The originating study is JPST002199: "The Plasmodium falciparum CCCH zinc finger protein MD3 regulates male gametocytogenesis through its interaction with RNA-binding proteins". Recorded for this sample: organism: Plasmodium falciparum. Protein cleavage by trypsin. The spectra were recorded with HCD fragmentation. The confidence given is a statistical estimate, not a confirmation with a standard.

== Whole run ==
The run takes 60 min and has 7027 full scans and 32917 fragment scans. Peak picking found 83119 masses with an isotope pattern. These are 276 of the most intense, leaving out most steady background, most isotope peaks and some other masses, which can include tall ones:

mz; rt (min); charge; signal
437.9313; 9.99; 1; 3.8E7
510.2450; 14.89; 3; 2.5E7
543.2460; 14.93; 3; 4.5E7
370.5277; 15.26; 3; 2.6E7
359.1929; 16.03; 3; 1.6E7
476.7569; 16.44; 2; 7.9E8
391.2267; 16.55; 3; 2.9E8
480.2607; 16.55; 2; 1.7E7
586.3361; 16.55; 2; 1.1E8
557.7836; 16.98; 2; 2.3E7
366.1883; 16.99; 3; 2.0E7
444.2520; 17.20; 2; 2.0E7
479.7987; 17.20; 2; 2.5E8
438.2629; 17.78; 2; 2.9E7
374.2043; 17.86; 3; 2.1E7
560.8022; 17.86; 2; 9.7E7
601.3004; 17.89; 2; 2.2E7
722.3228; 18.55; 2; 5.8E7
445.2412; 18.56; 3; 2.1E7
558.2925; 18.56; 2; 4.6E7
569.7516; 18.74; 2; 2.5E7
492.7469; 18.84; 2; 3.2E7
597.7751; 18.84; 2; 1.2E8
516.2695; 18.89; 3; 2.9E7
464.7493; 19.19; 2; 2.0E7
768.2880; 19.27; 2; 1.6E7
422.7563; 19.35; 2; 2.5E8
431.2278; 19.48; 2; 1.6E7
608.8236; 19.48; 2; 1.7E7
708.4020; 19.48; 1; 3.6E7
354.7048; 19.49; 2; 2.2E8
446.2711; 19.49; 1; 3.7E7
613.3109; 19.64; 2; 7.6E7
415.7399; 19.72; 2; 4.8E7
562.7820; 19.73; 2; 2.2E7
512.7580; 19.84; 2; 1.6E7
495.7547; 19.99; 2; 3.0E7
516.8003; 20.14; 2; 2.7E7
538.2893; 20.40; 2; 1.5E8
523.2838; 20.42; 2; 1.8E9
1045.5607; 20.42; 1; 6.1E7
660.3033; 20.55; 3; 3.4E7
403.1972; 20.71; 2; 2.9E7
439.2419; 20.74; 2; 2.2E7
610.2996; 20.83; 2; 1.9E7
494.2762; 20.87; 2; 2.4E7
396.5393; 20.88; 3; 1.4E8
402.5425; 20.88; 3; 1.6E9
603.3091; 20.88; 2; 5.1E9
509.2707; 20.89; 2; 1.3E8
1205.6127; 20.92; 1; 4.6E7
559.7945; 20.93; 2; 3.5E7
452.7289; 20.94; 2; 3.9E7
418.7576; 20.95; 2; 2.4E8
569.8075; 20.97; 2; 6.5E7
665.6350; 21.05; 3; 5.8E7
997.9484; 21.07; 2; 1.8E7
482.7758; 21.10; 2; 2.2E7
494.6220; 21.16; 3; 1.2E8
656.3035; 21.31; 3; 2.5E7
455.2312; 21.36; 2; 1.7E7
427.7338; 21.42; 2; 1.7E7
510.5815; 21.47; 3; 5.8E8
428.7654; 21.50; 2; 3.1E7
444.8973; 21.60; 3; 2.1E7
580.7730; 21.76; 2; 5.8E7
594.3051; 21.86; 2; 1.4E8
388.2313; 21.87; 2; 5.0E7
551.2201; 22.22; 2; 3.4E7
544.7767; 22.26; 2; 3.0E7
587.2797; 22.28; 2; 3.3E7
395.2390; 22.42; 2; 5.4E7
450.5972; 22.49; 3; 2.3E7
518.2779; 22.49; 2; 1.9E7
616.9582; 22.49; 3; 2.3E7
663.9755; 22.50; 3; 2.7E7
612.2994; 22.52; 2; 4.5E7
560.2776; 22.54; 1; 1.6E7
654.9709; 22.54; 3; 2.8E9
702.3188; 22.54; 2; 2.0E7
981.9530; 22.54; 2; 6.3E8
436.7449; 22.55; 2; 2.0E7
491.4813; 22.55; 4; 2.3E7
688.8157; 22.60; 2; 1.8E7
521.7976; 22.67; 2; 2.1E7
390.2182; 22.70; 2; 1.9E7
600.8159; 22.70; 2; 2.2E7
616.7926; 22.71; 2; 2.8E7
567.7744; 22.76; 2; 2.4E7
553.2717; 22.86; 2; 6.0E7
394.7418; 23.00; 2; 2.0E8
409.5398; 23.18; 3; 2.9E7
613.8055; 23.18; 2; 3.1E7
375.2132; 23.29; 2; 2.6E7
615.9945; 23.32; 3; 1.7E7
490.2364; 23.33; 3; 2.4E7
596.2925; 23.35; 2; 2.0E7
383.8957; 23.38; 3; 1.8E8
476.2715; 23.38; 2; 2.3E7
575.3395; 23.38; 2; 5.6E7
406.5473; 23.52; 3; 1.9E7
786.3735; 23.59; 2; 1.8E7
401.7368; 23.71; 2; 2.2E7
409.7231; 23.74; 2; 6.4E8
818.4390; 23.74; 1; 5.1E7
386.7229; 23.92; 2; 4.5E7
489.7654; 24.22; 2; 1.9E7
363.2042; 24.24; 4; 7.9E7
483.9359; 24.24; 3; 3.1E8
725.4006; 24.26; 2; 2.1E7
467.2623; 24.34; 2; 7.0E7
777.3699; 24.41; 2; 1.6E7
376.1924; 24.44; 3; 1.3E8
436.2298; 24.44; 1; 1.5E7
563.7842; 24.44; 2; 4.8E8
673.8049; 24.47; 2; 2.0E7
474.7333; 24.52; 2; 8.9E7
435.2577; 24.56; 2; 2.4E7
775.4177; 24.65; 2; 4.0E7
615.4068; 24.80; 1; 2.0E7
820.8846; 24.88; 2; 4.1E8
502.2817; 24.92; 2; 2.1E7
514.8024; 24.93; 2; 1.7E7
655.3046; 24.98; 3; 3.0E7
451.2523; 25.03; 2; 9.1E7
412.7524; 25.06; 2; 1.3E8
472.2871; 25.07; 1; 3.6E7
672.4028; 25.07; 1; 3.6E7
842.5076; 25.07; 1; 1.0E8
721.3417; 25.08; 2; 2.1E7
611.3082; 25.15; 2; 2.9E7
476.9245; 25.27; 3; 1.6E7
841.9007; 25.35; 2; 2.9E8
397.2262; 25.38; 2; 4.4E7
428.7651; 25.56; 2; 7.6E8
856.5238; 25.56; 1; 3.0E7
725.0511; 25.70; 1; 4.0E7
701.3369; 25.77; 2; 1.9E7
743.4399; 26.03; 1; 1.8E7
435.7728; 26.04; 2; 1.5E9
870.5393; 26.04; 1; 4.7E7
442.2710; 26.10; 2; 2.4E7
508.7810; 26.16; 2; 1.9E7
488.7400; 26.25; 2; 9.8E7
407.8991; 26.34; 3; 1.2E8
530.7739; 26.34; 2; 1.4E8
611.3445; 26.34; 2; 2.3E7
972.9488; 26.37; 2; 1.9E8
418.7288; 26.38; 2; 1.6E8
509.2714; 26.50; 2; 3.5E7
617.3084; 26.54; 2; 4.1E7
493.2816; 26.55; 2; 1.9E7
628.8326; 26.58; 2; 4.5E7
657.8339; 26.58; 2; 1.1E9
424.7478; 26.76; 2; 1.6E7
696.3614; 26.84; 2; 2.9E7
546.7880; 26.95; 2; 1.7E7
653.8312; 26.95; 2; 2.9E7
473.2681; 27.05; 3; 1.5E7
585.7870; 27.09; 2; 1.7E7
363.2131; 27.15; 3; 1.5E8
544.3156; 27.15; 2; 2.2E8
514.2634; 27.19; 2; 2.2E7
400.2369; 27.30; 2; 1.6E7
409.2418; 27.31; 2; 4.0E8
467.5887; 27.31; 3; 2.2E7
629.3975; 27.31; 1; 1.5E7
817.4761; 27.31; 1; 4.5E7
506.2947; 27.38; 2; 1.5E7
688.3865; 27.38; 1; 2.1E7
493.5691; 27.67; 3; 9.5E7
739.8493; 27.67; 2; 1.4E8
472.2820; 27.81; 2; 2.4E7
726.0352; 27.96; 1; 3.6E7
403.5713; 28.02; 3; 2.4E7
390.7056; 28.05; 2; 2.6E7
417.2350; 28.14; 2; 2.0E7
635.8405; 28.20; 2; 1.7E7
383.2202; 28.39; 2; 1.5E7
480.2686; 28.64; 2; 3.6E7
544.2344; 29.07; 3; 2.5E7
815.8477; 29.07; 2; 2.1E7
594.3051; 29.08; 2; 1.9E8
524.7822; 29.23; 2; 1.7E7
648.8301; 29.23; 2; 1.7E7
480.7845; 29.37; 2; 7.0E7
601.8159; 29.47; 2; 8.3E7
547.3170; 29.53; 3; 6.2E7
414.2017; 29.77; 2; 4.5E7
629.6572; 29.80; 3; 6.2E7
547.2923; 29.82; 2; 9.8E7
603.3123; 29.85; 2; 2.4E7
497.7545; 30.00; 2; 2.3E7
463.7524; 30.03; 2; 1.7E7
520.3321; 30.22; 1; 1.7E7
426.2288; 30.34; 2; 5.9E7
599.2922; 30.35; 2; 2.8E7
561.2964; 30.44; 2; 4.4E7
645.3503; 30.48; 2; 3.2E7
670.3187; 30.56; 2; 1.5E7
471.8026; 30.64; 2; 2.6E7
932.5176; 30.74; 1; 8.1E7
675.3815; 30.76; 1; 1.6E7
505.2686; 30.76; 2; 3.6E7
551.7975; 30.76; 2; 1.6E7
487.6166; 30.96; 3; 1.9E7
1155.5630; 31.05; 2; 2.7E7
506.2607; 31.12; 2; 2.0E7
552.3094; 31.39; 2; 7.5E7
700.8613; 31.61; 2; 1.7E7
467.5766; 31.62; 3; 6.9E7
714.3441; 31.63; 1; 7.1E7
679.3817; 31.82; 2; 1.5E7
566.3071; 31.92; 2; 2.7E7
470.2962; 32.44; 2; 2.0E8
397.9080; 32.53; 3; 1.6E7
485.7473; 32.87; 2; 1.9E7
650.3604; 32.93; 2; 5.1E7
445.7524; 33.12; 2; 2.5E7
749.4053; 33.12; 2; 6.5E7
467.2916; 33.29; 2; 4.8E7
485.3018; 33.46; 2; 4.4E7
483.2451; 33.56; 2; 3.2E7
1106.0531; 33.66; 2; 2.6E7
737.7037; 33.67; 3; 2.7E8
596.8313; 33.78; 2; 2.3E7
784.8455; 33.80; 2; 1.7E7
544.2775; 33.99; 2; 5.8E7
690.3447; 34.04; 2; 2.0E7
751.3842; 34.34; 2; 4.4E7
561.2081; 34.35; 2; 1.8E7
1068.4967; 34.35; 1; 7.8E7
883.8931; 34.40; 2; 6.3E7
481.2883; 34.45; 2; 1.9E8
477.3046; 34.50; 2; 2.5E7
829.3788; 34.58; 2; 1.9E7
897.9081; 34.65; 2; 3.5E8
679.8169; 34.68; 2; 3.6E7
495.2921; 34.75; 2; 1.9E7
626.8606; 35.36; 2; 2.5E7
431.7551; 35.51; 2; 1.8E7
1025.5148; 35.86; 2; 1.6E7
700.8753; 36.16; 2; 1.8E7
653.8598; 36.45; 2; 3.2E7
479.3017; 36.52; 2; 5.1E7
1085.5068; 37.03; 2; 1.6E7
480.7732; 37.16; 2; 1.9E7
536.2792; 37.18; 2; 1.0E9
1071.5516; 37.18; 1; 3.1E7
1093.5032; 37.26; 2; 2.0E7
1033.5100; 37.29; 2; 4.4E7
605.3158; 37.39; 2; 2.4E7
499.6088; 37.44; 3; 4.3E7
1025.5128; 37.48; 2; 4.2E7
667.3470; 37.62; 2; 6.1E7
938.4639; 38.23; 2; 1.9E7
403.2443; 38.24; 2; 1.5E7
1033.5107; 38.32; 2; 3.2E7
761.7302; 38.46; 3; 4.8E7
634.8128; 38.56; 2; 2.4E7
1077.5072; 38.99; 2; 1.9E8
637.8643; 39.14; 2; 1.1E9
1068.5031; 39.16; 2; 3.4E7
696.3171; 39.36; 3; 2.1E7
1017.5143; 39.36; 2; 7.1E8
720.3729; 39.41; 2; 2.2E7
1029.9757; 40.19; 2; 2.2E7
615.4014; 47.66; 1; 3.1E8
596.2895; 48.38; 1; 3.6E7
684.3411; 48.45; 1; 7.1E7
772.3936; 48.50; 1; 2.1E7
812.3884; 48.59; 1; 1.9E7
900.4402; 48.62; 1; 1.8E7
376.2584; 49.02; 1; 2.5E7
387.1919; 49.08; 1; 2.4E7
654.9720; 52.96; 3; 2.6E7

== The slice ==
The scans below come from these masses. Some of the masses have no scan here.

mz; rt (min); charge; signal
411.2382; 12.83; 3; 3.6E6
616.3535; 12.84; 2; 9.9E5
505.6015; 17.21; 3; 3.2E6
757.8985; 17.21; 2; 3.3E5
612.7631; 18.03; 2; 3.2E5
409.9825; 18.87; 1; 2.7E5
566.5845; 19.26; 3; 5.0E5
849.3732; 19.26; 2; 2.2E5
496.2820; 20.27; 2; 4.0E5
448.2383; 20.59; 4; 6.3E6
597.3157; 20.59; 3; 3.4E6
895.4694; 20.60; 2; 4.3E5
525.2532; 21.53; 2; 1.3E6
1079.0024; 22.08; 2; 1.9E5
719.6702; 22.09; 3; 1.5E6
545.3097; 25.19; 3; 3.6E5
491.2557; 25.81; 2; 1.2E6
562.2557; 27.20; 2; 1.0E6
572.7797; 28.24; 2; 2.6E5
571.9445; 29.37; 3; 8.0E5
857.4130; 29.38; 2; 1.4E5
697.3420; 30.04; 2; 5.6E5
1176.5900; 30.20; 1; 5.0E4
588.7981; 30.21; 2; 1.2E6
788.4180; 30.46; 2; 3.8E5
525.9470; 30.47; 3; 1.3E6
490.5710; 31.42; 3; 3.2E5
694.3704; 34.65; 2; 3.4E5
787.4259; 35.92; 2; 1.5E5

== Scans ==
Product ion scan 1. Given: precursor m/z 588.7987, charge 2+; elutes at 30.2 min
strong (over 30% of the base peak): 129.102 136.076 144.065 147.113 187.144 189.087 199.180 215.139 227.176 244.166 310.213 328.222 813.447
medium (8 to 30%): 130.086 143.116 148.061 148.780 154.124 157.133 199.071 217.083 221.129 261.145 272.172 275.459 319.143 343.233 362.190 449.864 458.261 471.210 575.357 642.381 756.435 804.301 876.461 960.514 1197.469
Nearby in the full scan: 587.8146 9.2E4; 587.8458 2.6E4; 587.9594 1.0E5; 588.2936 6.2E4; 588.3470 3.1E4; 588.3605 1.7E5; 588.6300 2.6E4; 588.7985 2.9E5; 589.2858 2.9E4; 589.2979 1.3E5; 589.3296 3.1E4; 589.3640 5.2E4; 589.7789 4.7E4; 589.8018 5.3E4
Fragment ions:
  129.102 y1-H2O
  130.086 y1-NH3
  147.113 y1
  189.087 a2
  199.071 b2-H2O
  217.083 b2
  244.166 y2
  319.143 internal-FGN
  343.233 y3
  458.261 y4
  642.381 y6
  813.447 y8
  960.514 y9
Likeliest peptide: DTFGNALDVPK
Est. probability: 0.99
Close rivals: -

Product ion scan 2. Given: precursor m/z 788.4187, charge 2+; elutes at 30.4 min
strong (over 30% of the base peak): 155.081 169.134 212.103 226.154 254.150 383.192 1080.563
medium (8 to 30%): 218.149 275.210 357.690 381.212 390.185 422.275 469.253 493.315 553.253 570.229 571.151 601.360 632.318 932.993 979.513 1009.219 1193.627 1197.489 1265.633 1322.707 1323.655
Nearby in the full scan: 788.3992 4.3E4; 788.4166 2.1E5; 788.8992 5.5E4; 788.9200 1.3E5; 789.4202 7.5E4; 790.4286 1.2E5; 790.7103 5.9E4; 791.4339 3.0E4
Fragment ions:
  155.081 b2
  226.154 a3
  254.150 b3
  275.210 y2
  383.192 b4
  422.275 y3
  493.315 y4
  979.513 y8
  1080.563 y9
  1193.627 y10
  1322.707 y11
Likeliest peptide: GPVELTEEDIAFKK
Est. probability: 0.99
Close rivals: -

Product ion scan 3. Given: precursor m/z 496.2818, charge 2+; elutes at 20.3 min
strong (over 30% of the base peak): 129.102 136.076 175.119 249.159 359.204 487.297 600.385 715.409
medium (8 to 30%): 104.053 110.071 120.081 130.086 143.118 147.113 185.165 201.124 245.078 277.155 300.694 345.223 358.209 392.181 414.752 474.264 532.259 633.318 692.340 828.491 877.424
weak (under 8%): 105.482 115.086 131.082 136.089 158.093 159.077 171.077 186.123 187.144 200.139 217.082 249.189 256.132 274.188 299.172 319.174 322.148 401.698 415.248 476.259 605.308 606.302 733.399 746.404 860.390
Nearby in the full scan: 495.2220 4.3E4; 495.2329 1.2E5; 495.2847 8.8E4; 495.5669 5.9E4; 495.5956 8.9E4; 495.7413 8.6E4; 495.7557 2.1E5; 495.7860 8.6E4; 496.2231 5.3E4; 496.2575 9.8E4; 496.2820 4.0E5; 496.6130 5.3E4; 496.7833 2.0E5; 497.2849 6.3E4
Fragment ions:
  136.076 imm(Y)
  158.093 y1-NH3
  175.119 y1
  249.159 a2
  277.155 b2
  300.694 y5++
  358.209 y6++
  359.204 y3
  392.181 b3
  414.752 y7++
  487.297 y4
  600.385 y5
  715.409 y6
  828.491 y7
Likeliest peptide: YIDIKPSR
Est. probability: 0.99
Close rivals: -
Probable co-eluting peptide: LGQSMEAVR [z=2] - y2 274.188, b3 299.172, y3 345.223, y4 474.264, y5 605.308, y6 692.340, y8 877.424

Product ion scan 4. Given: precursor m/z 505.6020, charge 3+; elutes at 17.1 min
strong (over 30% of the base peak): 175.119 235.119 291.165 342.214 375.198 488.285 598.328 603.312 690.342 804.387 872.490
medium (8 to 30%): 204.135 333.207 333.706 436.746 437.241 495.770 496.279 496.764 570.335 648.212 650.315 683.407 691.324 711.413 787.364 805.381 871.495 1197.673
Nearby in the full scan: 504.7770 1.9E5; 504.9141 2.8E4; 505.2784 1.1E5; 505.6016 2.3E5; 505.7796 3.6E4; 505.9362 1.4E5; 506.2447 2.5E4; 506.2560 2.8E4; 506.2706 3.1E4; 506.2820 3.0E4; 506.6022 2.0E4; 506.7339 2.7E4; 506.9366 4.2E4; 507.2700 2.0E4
Fragment ions:
  175.119 y1
  375.198 y3
  488.285 y4
  570.335 a5
  598.328 b5
  603.312 y5
  690.342 y6
  711.413 b6
  787.364 y7-NH3
  804.387 y7
Likeliest peptide: RKPSEINSDIAER
Est. probability: 0.99
Close rivals: -

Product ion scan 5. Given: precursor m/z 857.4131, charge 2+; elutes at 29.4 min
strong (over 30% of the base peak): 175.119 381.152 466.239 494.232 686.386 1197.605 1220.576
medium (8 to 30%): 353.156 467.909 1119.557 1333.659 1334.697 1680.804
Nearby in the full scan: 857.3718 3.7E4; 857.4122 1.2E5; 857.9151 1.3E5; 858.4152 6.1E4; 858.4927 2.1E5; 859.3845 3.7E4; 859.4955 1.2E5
Fragment ions:
  175.119 y1
  353.156 a4
  381.152 b4
  466.239 y8-NH3++
  494.232 b5
  686.386 y6
  1119.557 y10
  1220.576 y11
  1333.659 y12
Likeliest peptide: GGEHITGNFDPTALER
Est. probability: 0.90
Close rivals: -

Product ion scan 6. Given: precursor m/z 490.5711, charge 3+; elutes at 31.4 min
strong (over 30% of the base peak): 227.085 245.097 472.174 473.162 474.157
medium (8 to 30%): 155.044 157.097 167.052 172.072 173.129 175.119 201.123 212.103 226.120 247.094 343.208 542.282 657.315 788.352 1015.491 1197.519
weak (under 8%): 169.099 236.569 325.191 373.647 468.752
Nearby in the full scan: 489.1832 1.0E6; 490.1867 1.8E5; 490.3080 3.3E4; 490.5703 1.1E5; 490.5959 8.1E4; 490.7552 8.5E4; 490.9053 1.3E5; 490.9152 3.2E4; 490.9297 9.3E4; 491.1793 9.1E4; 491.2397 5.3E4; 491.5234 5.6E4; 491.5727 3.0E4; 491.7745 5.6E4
Fragment ions:
  155.044 b2-NH3
  172.072 b2
  175.119 y1
  542.282 y4
  657.315 y5
  788.352 y6
  1015.491 y8
Likeliest peptide: GNVSPNIMDMVHR
Est. probability: 0.99
Close rivals: -

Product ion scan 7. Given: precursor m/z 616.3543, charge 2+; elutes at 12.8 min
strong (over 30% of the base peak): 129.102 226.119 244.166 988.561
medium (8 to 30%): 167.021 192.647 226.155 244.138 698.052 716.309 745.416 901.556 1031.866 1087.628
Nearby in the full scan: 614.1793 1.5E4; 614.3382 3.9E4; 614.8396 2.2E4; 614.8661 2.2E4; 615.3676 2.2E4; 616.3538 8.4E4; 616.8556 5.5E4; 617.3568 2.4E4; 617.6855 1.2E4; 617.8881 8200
Fragment ions:
  129.102 y1-H2O
  226.119 b3-H2O
  226.155 y2-H2O
  244.166 y2
  901.556 y8
  988.561 b10
  1087.628 y10
Likeliest peptide: GSVSSSNKKLPK
Est. probability: 0.90
Close rivals: -

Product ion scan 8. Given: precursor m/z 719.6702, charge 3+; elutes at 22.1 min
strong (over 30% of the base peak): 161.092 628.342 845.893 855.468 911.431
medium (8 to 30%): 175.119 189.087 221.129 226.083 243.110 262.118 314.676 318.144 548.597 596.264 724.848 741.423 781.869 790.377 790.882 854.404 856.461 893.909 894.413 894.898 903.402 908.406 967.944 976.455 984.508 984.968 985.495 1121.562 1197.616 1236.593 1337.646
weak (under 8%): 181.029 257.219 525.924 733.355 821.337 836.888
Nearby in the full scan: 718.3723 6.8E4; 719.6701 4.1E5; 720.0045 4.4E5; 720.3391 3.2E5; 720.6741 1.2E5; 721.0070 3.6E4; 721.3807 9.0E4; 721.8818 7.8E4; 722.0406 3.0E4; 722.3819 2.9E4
Fragment ions:
  161.092 a2
  175.119 y1
  189.087 b2
  243.110 internal-NQ
  262.118 internal-FN
  314.676 y5++
  318.144 b3-H2O
  628.342 y5
  724.848 y12-NH3++
  733.355 y12++
  741.423 y6
  781.869 y13-NH3++
  790.377 y13++
  790.882 y13++ 13C
  845.893 y14-NH3++
  854.404 y14++
  855.468 y7
  903.402 b8-H2O
  911.431 y15++
  976.455 y16-NH3++
  984.508 y8
  984.968 y16++
  1121.562 y9
  1236.593 y10
  1337.646 y11
Likeliest peptide: STFNQNQTDHENLPEQVR
Est. probability: 0.99
Close rivals: -

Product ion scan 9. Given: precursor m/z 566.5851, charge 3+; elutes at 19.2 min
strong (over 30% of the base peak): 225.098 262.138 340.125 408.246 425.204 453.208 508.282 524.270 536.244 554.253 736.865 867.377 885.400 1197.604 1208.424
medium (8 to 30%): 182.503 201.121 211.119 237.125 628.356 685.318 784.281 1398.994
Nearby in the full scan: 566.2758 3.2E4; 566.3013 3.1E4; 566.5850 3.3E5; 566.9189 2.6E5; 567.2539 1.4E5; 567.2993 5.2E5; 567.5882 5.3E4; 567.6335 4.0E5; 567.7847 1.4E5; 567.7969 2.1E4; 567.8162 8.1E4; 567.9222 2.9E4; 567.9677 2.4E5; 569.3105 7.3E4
Fragment ions:
  225.098 b2
  262.138 y2
  340.125 b3
  425.204 y3
  453.208 b4
  524.270 y4
  536.244 b5-H2O
  554.253 b5
  867.377 y7
Likeliest peptide: SHDITYNNNDVYDK
Est. probability: 0.99
Close rivals: -

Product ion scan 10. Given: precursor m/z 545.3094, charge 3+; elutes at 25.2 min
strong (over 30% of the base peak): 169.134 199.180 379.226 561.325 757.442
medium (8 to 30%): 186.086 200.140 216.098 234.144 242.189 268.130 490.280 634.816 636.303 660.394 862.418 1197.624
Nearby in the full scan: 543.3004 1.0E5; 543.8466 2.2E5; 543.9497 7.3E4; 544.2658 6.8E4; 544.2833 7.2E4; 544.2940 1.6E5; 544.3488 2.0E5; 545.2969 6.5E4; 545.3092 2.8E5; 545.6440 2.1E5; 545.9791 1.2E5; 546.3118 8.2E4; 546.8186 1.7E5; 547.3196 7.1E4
Fragment ions:
  216.098 a2
  242.189 y2-H2O
  268.130 b4++
  379.226 y7++
  490.280 y4
  561.325 y5
  636.303 b5
  660.394 y6
  757.442 y7
Likeliest peptide: NEKYTLKPVAETLK
Est. probability: 0.90
Close rivals: -

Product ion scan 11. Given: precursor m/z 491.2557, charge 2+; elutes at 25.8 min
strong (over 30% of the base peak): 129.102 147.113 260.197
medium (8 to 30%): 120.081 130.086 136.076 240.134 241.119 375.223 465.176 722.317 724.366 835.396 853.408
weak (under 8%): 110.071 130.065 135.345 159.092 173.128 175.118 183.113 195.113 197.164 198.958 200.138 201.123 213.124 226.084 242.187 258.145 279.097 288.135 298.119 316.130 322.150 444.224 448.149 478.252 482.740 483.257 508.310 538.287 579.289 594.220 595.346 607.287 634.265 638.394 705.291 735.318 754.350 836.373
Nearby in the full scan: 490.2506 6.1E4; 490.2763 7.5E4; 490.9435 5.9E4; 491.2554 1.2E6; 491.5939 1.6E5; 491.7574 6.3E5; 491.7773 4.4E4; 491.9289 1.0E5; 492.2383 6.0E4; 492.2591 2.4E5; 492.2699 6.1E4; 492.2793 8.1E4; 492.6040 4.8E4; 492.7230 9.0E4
Fragment ions:
  129.102 y1-H2O
  130.086 y1-NH3
  136.076 imm(Y)
  147.113 y1
  159.092 imm(W)
  240.134 b2-H2O
  241.119 b2-NH3
  242.187 y2-H2O
  258.145 b2
  260.197 y2
  279.097 internal-YD
  288.135 internal-EW-CO
  298.119 internal-EW-H2O
  316.130 internal-EW
  375.223 y3
  444.224 b3
  465.176 internal-WYD
  482.740 prec-NH3++
  538.287 y4
  579.289 a4
  594.220 internal-EWYD
  607.287 b4
  705.291 b5-NH3
  722.317 b5
  724.366 y5
  835.396 b6
  853.408 y6
Likeliest peptide: KEWYDLK
Est. probability: 0.99
Close rivals: -

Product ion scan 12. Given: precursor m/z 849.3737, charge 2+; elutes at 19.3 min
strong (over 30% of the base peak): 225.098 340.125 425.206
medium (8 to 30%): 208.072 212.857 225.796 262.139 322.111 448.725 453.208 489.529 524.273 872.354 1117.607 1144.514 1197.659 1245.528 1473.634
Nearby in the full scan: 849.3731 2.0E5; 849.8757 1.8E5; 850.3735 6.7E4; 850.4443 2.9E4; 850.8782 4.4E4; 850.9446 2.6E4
Same neutral mass as scan 9, at another charge and at about the same time. The peaks in common include scan 9's b2, b3, b4, y2, y3 and y4.
Fragment ions:
  225.098 b2
  262.139 y2
  322.111 b3-H2O
  340.125 b3
  425.206 y3
  453.208 b4
  524.273 y4
  1245.528 y10
  1473.634 y12
Likeliest peptide: SHDITYNNNDVYDK
Est. probability: 0.90
Close rivals: -

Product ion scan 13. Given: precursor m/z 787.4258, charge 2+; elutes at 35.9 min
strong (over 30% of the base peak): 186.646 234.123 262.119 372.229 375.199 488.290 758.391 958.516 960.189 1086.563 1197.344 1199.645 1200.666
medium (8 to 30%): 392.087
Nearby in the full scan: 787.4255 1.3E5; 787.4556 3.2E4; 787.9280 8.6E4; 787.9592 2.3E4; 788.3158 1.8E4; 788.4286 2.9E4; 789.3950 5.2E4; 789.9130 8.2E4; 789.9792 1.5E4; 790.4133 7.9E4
Fragment ions:
  234.123 a2
  262.119 b2
  375.199 b3
  488.290 b4
  758.391 y6
  958.516 y8
  1086.563 y9
  1199.645 y10
Likeliest peptide: NFILQSLNNQNIR
Est. probability: 0.90
Close rivals: -

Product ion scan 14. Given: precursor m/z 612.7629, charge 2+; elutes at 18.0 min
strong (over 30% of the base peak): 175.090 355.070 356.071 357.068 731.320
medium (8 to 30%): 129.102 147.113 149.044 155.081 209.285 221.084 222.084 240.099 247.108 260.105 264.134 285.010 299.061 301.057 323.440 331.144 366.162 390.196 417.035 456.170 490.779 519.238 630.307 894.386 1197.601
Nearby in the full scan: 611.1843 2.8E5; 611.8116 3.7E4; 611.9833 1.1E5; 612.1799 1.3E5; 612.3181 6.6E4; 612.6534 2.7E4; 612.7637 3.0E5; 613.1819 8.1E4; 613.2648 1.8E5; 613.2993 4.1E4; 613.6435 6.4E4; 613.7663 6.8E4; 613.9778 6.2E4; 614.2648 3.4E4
Fragment ions:
  129.102 y1-H2O
  147.113 y1
  175.090 a2
  331.144 b3
  366.162 y6++
  390.196 y3
  456.170 internal-PDEN
  519.238 y4
  731.320 y6
  894.386 y7
Likeliest peptide: AMQYPDENEK
Est. probability: 0.99
Close rivals: -

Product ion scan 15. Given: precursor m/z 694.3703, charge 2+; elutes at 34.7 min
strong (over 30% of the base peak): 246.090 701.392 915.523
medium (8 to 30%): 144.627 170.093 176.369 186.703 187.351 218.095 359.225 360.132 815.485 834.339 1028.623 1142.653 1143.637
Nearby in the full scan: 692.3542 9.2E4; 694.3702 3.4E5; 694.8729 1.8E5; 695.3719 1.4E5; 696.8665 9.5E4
Fragment ions:
  218.095 a2
  246.090 b2
  360.132 b3
  701.392 y6
  915.523 y8
  1142.653 y10
Likeliest peptide: NMNITIPITTNR
Est. probability: 0.90
Close rivals: -

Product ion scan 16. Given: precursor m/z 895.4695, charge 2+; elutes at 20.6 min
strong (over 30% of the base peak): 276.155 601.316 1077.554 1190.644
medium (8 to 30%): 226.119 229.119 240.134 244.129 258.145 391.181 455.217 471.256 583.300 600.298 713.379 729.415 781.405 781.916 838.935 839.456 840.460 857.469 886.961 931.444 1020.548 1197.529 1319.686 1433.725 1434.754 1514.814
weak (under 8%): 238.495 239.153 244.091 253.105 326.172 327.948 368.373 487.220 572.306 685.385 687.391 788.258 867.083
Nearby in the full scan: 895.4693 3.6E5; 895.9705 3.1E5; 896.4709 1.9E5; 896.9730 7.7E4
Fragment ions:
  229.119 b2
  244.091 internal-NE
  244.129 internal-DK
  258.145 y2-H2O
  276.155 y2
  326.172 internal-PLD
  391.181 y3
  455.217 internal-PLDE
  471.256 b4
  572.306 a5
  583.300 y5-H2O
  600.298 b5
  601.316 y5
  685.385 a6
  713.379 b6
  729.415 y6
  781.405 y13++
  838.935 y14++
  839.456 y7-H2O
  840.460 y7-NH3
  857.469 y7
  886.961 prec-NH3++
  1020.548 y8
  1077.554 y9
  1190.644 y10
  1319.686 y11
  1433.725 y12
Likeliest peptide: IDKNEIGYQKPLDEK
Est. probability: 0.99
Close rivals: -

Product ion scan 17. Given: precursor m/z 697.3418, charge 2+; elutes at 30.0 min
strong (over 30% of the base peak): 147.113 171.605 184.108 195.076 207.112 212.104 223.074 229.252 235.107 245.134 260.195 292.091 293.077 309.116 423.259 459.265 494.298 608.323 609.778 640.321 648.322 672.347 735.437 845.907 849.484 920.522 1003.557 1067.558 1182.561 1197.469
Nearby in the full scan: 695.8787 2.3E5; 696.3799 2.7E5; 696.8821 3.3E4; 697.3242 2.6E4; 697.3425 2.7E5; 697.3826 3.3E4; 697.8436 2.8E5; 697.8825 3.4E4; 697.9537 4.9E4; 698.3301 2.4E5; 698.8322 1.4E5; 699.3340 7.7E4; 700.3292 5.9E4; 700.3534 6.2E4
Fragment ions:
  147.113 y1
  184.108 a2
  195.076 b2-NH3
  207.112 internal-AY-CO
  212.104 b2
  235.107 internal-AY
  260.195 y2
  309.116 b3-H2O
  423.259 y3
  494.298 y4
  608.323 y11-CH4SO++
  640.321 y11++
  735.437 y6
  849.484 y7
  920.522 y8
  1003.557 y9-CH4SO
  1067.558 y9
Likeliest peptide: NPDM(+15.99)ANIQAYLK
Est. probability: 0.99
Close rivals: -

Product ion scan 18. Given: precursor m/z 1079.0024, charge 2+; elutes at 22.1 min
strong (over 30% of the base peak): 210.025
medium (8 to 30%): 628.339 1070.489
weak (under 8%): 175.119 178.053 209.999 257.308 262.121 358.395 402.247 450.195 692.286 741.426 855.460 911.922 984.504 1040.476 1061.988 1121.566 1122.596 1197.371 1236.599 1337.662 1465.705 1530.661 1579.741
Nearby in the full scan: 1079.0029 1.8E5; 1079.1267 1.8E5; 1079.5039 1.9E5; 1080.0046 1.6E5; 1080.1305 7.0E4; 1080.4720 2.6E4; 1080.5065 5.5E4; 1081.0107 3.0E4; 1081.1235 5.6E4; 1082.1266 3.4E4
Same neutral mass as scan 8, in a different charge state and at about the same time. The peaks in common include scan 8's y1, y5, y6, y7, y8, y9, y10 and y11.
Fragment ions:
  175.119 y1
  402.247 y3
  450.195 b4
  628.339 y5
  692.286 b6
  741.426 y6
  855.460 y7
  984.504 y8
  1070.489 prec-NH3++
  1121.566 y9
  1236.599 y10
  1337.662 y11
  1465.705 y12
  1579.741 y13
Likeliest peptide: STFNQNQTDHENLPEQVR
Est. probability: 0.99
Close rivals: -

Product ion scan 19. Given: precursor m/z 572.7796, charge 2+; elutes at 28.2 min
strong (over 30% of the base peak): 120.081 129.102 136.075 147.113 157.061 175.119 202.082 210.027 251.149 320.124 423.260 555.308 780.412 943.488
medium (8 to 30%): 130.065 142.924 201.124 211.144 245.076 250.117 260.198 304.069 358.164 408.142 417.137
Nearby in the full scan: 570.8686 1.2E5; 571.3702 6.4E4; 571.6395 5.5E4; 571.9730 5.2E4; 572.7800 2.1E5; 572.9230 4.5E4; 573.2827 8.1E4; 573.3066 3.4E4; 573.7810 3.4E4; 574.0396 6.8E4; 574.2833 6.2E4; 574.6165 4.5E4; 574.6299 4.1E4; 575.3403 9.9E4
Fragment ions:
  129.102 y1-H2O
  136.075 imm(Y)
  147.113 y1
  202.082 b2
  260.198 y2
  358.164 internal-DEL
  408.142 internal-YDE
  423.260 y3
  780.412 y6
  943.488 y7
Likeliest peptide: SNYDELYLK
Est. probability: 0.99
Close rivals: -

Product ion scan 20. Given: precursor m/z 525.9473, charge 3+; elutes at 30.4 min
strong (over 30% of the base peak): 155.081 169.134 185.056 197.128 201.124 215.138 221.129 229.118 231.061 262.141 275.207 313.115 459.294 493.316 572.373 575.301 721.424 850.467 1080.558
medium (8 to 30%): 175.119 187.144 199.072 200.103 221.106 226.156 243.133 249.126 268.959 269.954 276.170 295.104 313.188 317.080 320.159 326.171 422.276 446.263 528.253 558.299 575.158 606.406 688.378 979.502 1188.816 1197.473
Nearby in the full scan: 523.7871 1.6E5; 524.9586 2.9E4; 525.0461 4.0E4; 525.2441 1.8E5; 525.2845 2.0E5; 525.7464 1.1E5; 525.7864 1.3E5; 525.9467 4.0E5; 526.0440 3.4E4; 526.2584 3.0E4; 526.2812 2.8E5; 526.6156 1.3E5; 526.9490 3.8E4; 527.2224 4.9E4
The same neutral mass as scan 2, at another charge and at about the same time. The peaks in common include scan 2's b2, y2, y3, y4, y8 and y9.
Fragment ions:
  155.081 b2
  226.156 a3
  275.207 y2
  326.171 internal-PVE
  422.276 y3
  493.316 y4
  721.424 y6
  850.467 y7
  979.502 y8
  1080.558 y9
Likeliest peptide: GPVELTEEDIAFKK
Est. probability: 0.99
Close rivals: -

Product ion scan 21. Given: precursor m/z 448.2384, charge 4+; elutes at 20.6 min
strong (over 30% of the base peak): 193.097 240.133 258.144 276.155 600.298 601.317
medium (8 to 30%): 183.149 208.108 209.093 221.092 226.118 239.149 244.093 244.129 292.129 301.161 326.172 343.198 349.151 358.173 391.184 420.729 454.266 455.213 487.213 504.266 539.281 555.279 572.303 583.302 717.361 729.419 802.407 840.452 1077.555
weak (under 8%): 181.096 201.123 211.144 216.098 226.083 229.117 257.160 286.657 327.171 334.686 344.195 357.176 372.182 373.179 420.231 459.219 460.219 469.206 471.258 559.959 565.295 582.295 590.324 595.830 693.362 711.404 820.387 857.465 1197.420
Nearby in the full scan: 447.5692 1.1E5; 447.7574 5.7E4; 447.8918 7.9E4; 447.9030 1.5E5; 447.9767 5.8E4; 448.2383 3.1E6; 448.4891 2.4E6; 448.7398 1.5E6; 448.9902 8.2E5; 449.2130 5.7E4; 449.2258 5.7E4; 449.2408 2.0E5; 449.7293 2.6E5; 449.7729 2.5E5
Same neutral mass as scan 16, at another charge and at about the same time. Shared peaks include scan 16's b4, b5, y2, y3, y5, y6, y7 and y9.
Fragment ions:
  183.149 internal-PL-CO
  193.097 internal-GY-CO
  201.123 a2
  211.144 internal-PL
  216.098 internal-NE-CO
  221.092 internal-GY
  226.083 internal-NE-H2O
  229.117 b2
  244.093 internal-NE
  244.129 internal-DK
  257.160 internal-QK
  258.144 y2-H2O
  276.155 y2
  292.129 internal-YQ
  301.161 y5++
  326.172 internal-PLD
  349.151 internal-GYQ
  357.176 internal-NEI
  358.173 internal-DKN
  391.184 y3
  420.231 y7-H2O++
  420.729 y7-NH3++
  454.266 internal-KPLD
  455.213 internal-PLDE
  471.258 b4
  487.213 internal-DKNE
  504.266 y4
  539.281 y9++
  572.303 a5
  582.295 b5-H2O
  583.302 y5-H2O
  595.830 y10++
  600.298 b5
  601.317 y5
  711.404 y6-H2O
  717.361 y12++
  729.419 y6
  840.452 y7-NH3
  857.465 y7
  1077.555 y9
Likeliest peptide: IDKNEIGYQKPLDEK
Est. probability: 0.99
Close rivals: -

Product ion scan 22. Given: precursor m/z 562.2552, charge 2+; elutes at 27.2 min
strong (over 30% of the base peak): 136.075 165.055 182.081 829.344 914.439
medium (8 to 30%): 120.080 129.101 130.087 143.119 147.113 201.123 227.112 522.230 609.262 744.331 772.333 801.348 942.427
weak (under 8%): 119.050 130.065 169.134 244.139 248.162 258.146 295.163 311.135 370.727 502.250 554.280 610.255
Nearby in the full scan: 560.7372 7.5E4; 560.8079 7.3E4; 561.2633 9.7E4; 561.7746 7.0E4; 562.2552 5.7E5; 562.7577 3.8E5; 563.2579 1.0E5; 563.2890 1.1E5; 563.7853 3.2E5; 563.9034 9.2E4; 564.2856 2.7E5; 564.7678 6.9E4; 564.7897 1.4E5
Fragment ions:
  136.075 imm(Y)
  182.081 y1
  227.112 b2-NH3
  244.139 b2
  295.163 y2
  522.230 b4
  609.262 b5
  744.331 a6
  772.333 b6
  801.348 a7
  829.344 b7
  914.439 a8
  942.427 b8
Likeliest peptide: SRYDSYGLY
Est. probability: 0.99
Close rivals: -

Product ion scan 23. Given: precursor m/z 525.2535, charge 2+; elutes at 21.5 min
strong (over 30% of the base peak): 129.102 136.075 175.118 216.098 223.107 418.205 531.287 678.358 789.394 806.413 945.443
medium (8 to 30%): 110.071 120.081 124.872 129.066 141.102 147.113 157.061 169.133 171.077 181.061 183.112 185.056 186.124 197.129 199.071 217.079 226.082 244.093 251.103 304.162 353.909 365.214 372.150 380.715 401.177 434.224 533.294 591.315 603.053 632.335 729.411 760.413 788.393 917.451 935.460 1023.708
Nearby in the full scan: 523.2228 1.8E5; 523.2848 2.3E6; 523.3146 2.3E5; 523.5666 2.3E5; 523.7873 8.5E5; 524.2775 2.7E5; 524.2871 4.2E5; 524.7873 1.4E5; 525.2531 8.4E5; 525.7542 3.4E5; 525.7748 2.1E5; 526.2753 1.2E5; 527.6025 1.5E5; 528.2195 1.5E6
Fragment ions:
  120.081 imm(F)
  175.118 y1
  216.098 a2
  226.082 b2-H2O
  244.093 b2
  304.162 y2
  372.150 b3
  401.177 y3-NH3
  418.205 y3
  531.287 y4
  678.358 y5
  789.394 y6-NH3
  806.413 y6
  917.451 y7-H2O
  935.460 y7
Likeliest peptide: NEQFLNER
Est. probability: 0.99
Close rivals: -

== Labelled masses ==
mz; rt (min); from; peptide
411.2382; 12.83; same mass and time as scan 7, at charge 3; GSVSSSNKKLPK
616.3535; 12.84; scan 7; GSVSSSNKKLPK
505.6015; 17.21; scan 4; RKPSEINSDIAER
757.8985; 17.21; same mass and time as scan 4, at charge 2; RKPSEINSDIAER
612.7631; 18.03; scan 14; AMQYPDENEK
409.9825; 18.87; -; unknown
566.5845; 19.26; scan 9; SHDITYNNNDVYDK
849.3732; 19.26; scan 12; SHDITYNNNDVYDK
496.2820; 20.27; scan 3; YIDIKPSR
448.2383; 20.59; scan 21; IDKNEIGYQKPLDEK
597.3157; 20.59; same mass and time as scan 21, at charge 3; IDKNEIGYQKPLDEK
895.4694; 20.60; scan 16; IDKNEIGYQKPLDEK
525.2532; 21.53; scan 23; NEQFLNER
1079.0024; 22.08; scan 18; STFNQNQTDHENLPEQVR
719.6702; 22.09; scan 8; STFNQNQTDHENLPEQVR
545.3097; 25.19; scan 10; NEKYTLKPVAETLK
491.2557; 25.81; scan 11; KEWYDLK
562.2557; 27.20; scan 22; SRYDSYGLY
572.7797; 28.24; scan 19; SNYDELYLK
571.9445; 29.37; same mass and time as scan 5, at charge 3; GGEHITGNFDPTALER
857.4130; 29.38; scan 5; GGEHITGNFDPTALER
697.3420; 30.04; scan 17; NPDM(+15.99)ANIQAYLK
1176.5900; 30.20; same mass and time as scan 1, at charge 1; DTFGNALDVPK
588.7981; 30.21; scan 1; DTFGNALDVPK
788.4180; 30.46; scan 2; GPVELTEEDIAFKK
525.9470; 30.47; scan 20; GPVELTEEDIAFKK
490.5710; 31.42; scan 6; GNVSPNIMDMVHR
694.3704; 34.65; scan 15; NMNITIPITTNR
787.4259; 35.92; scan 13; NFILQSLNNQNIR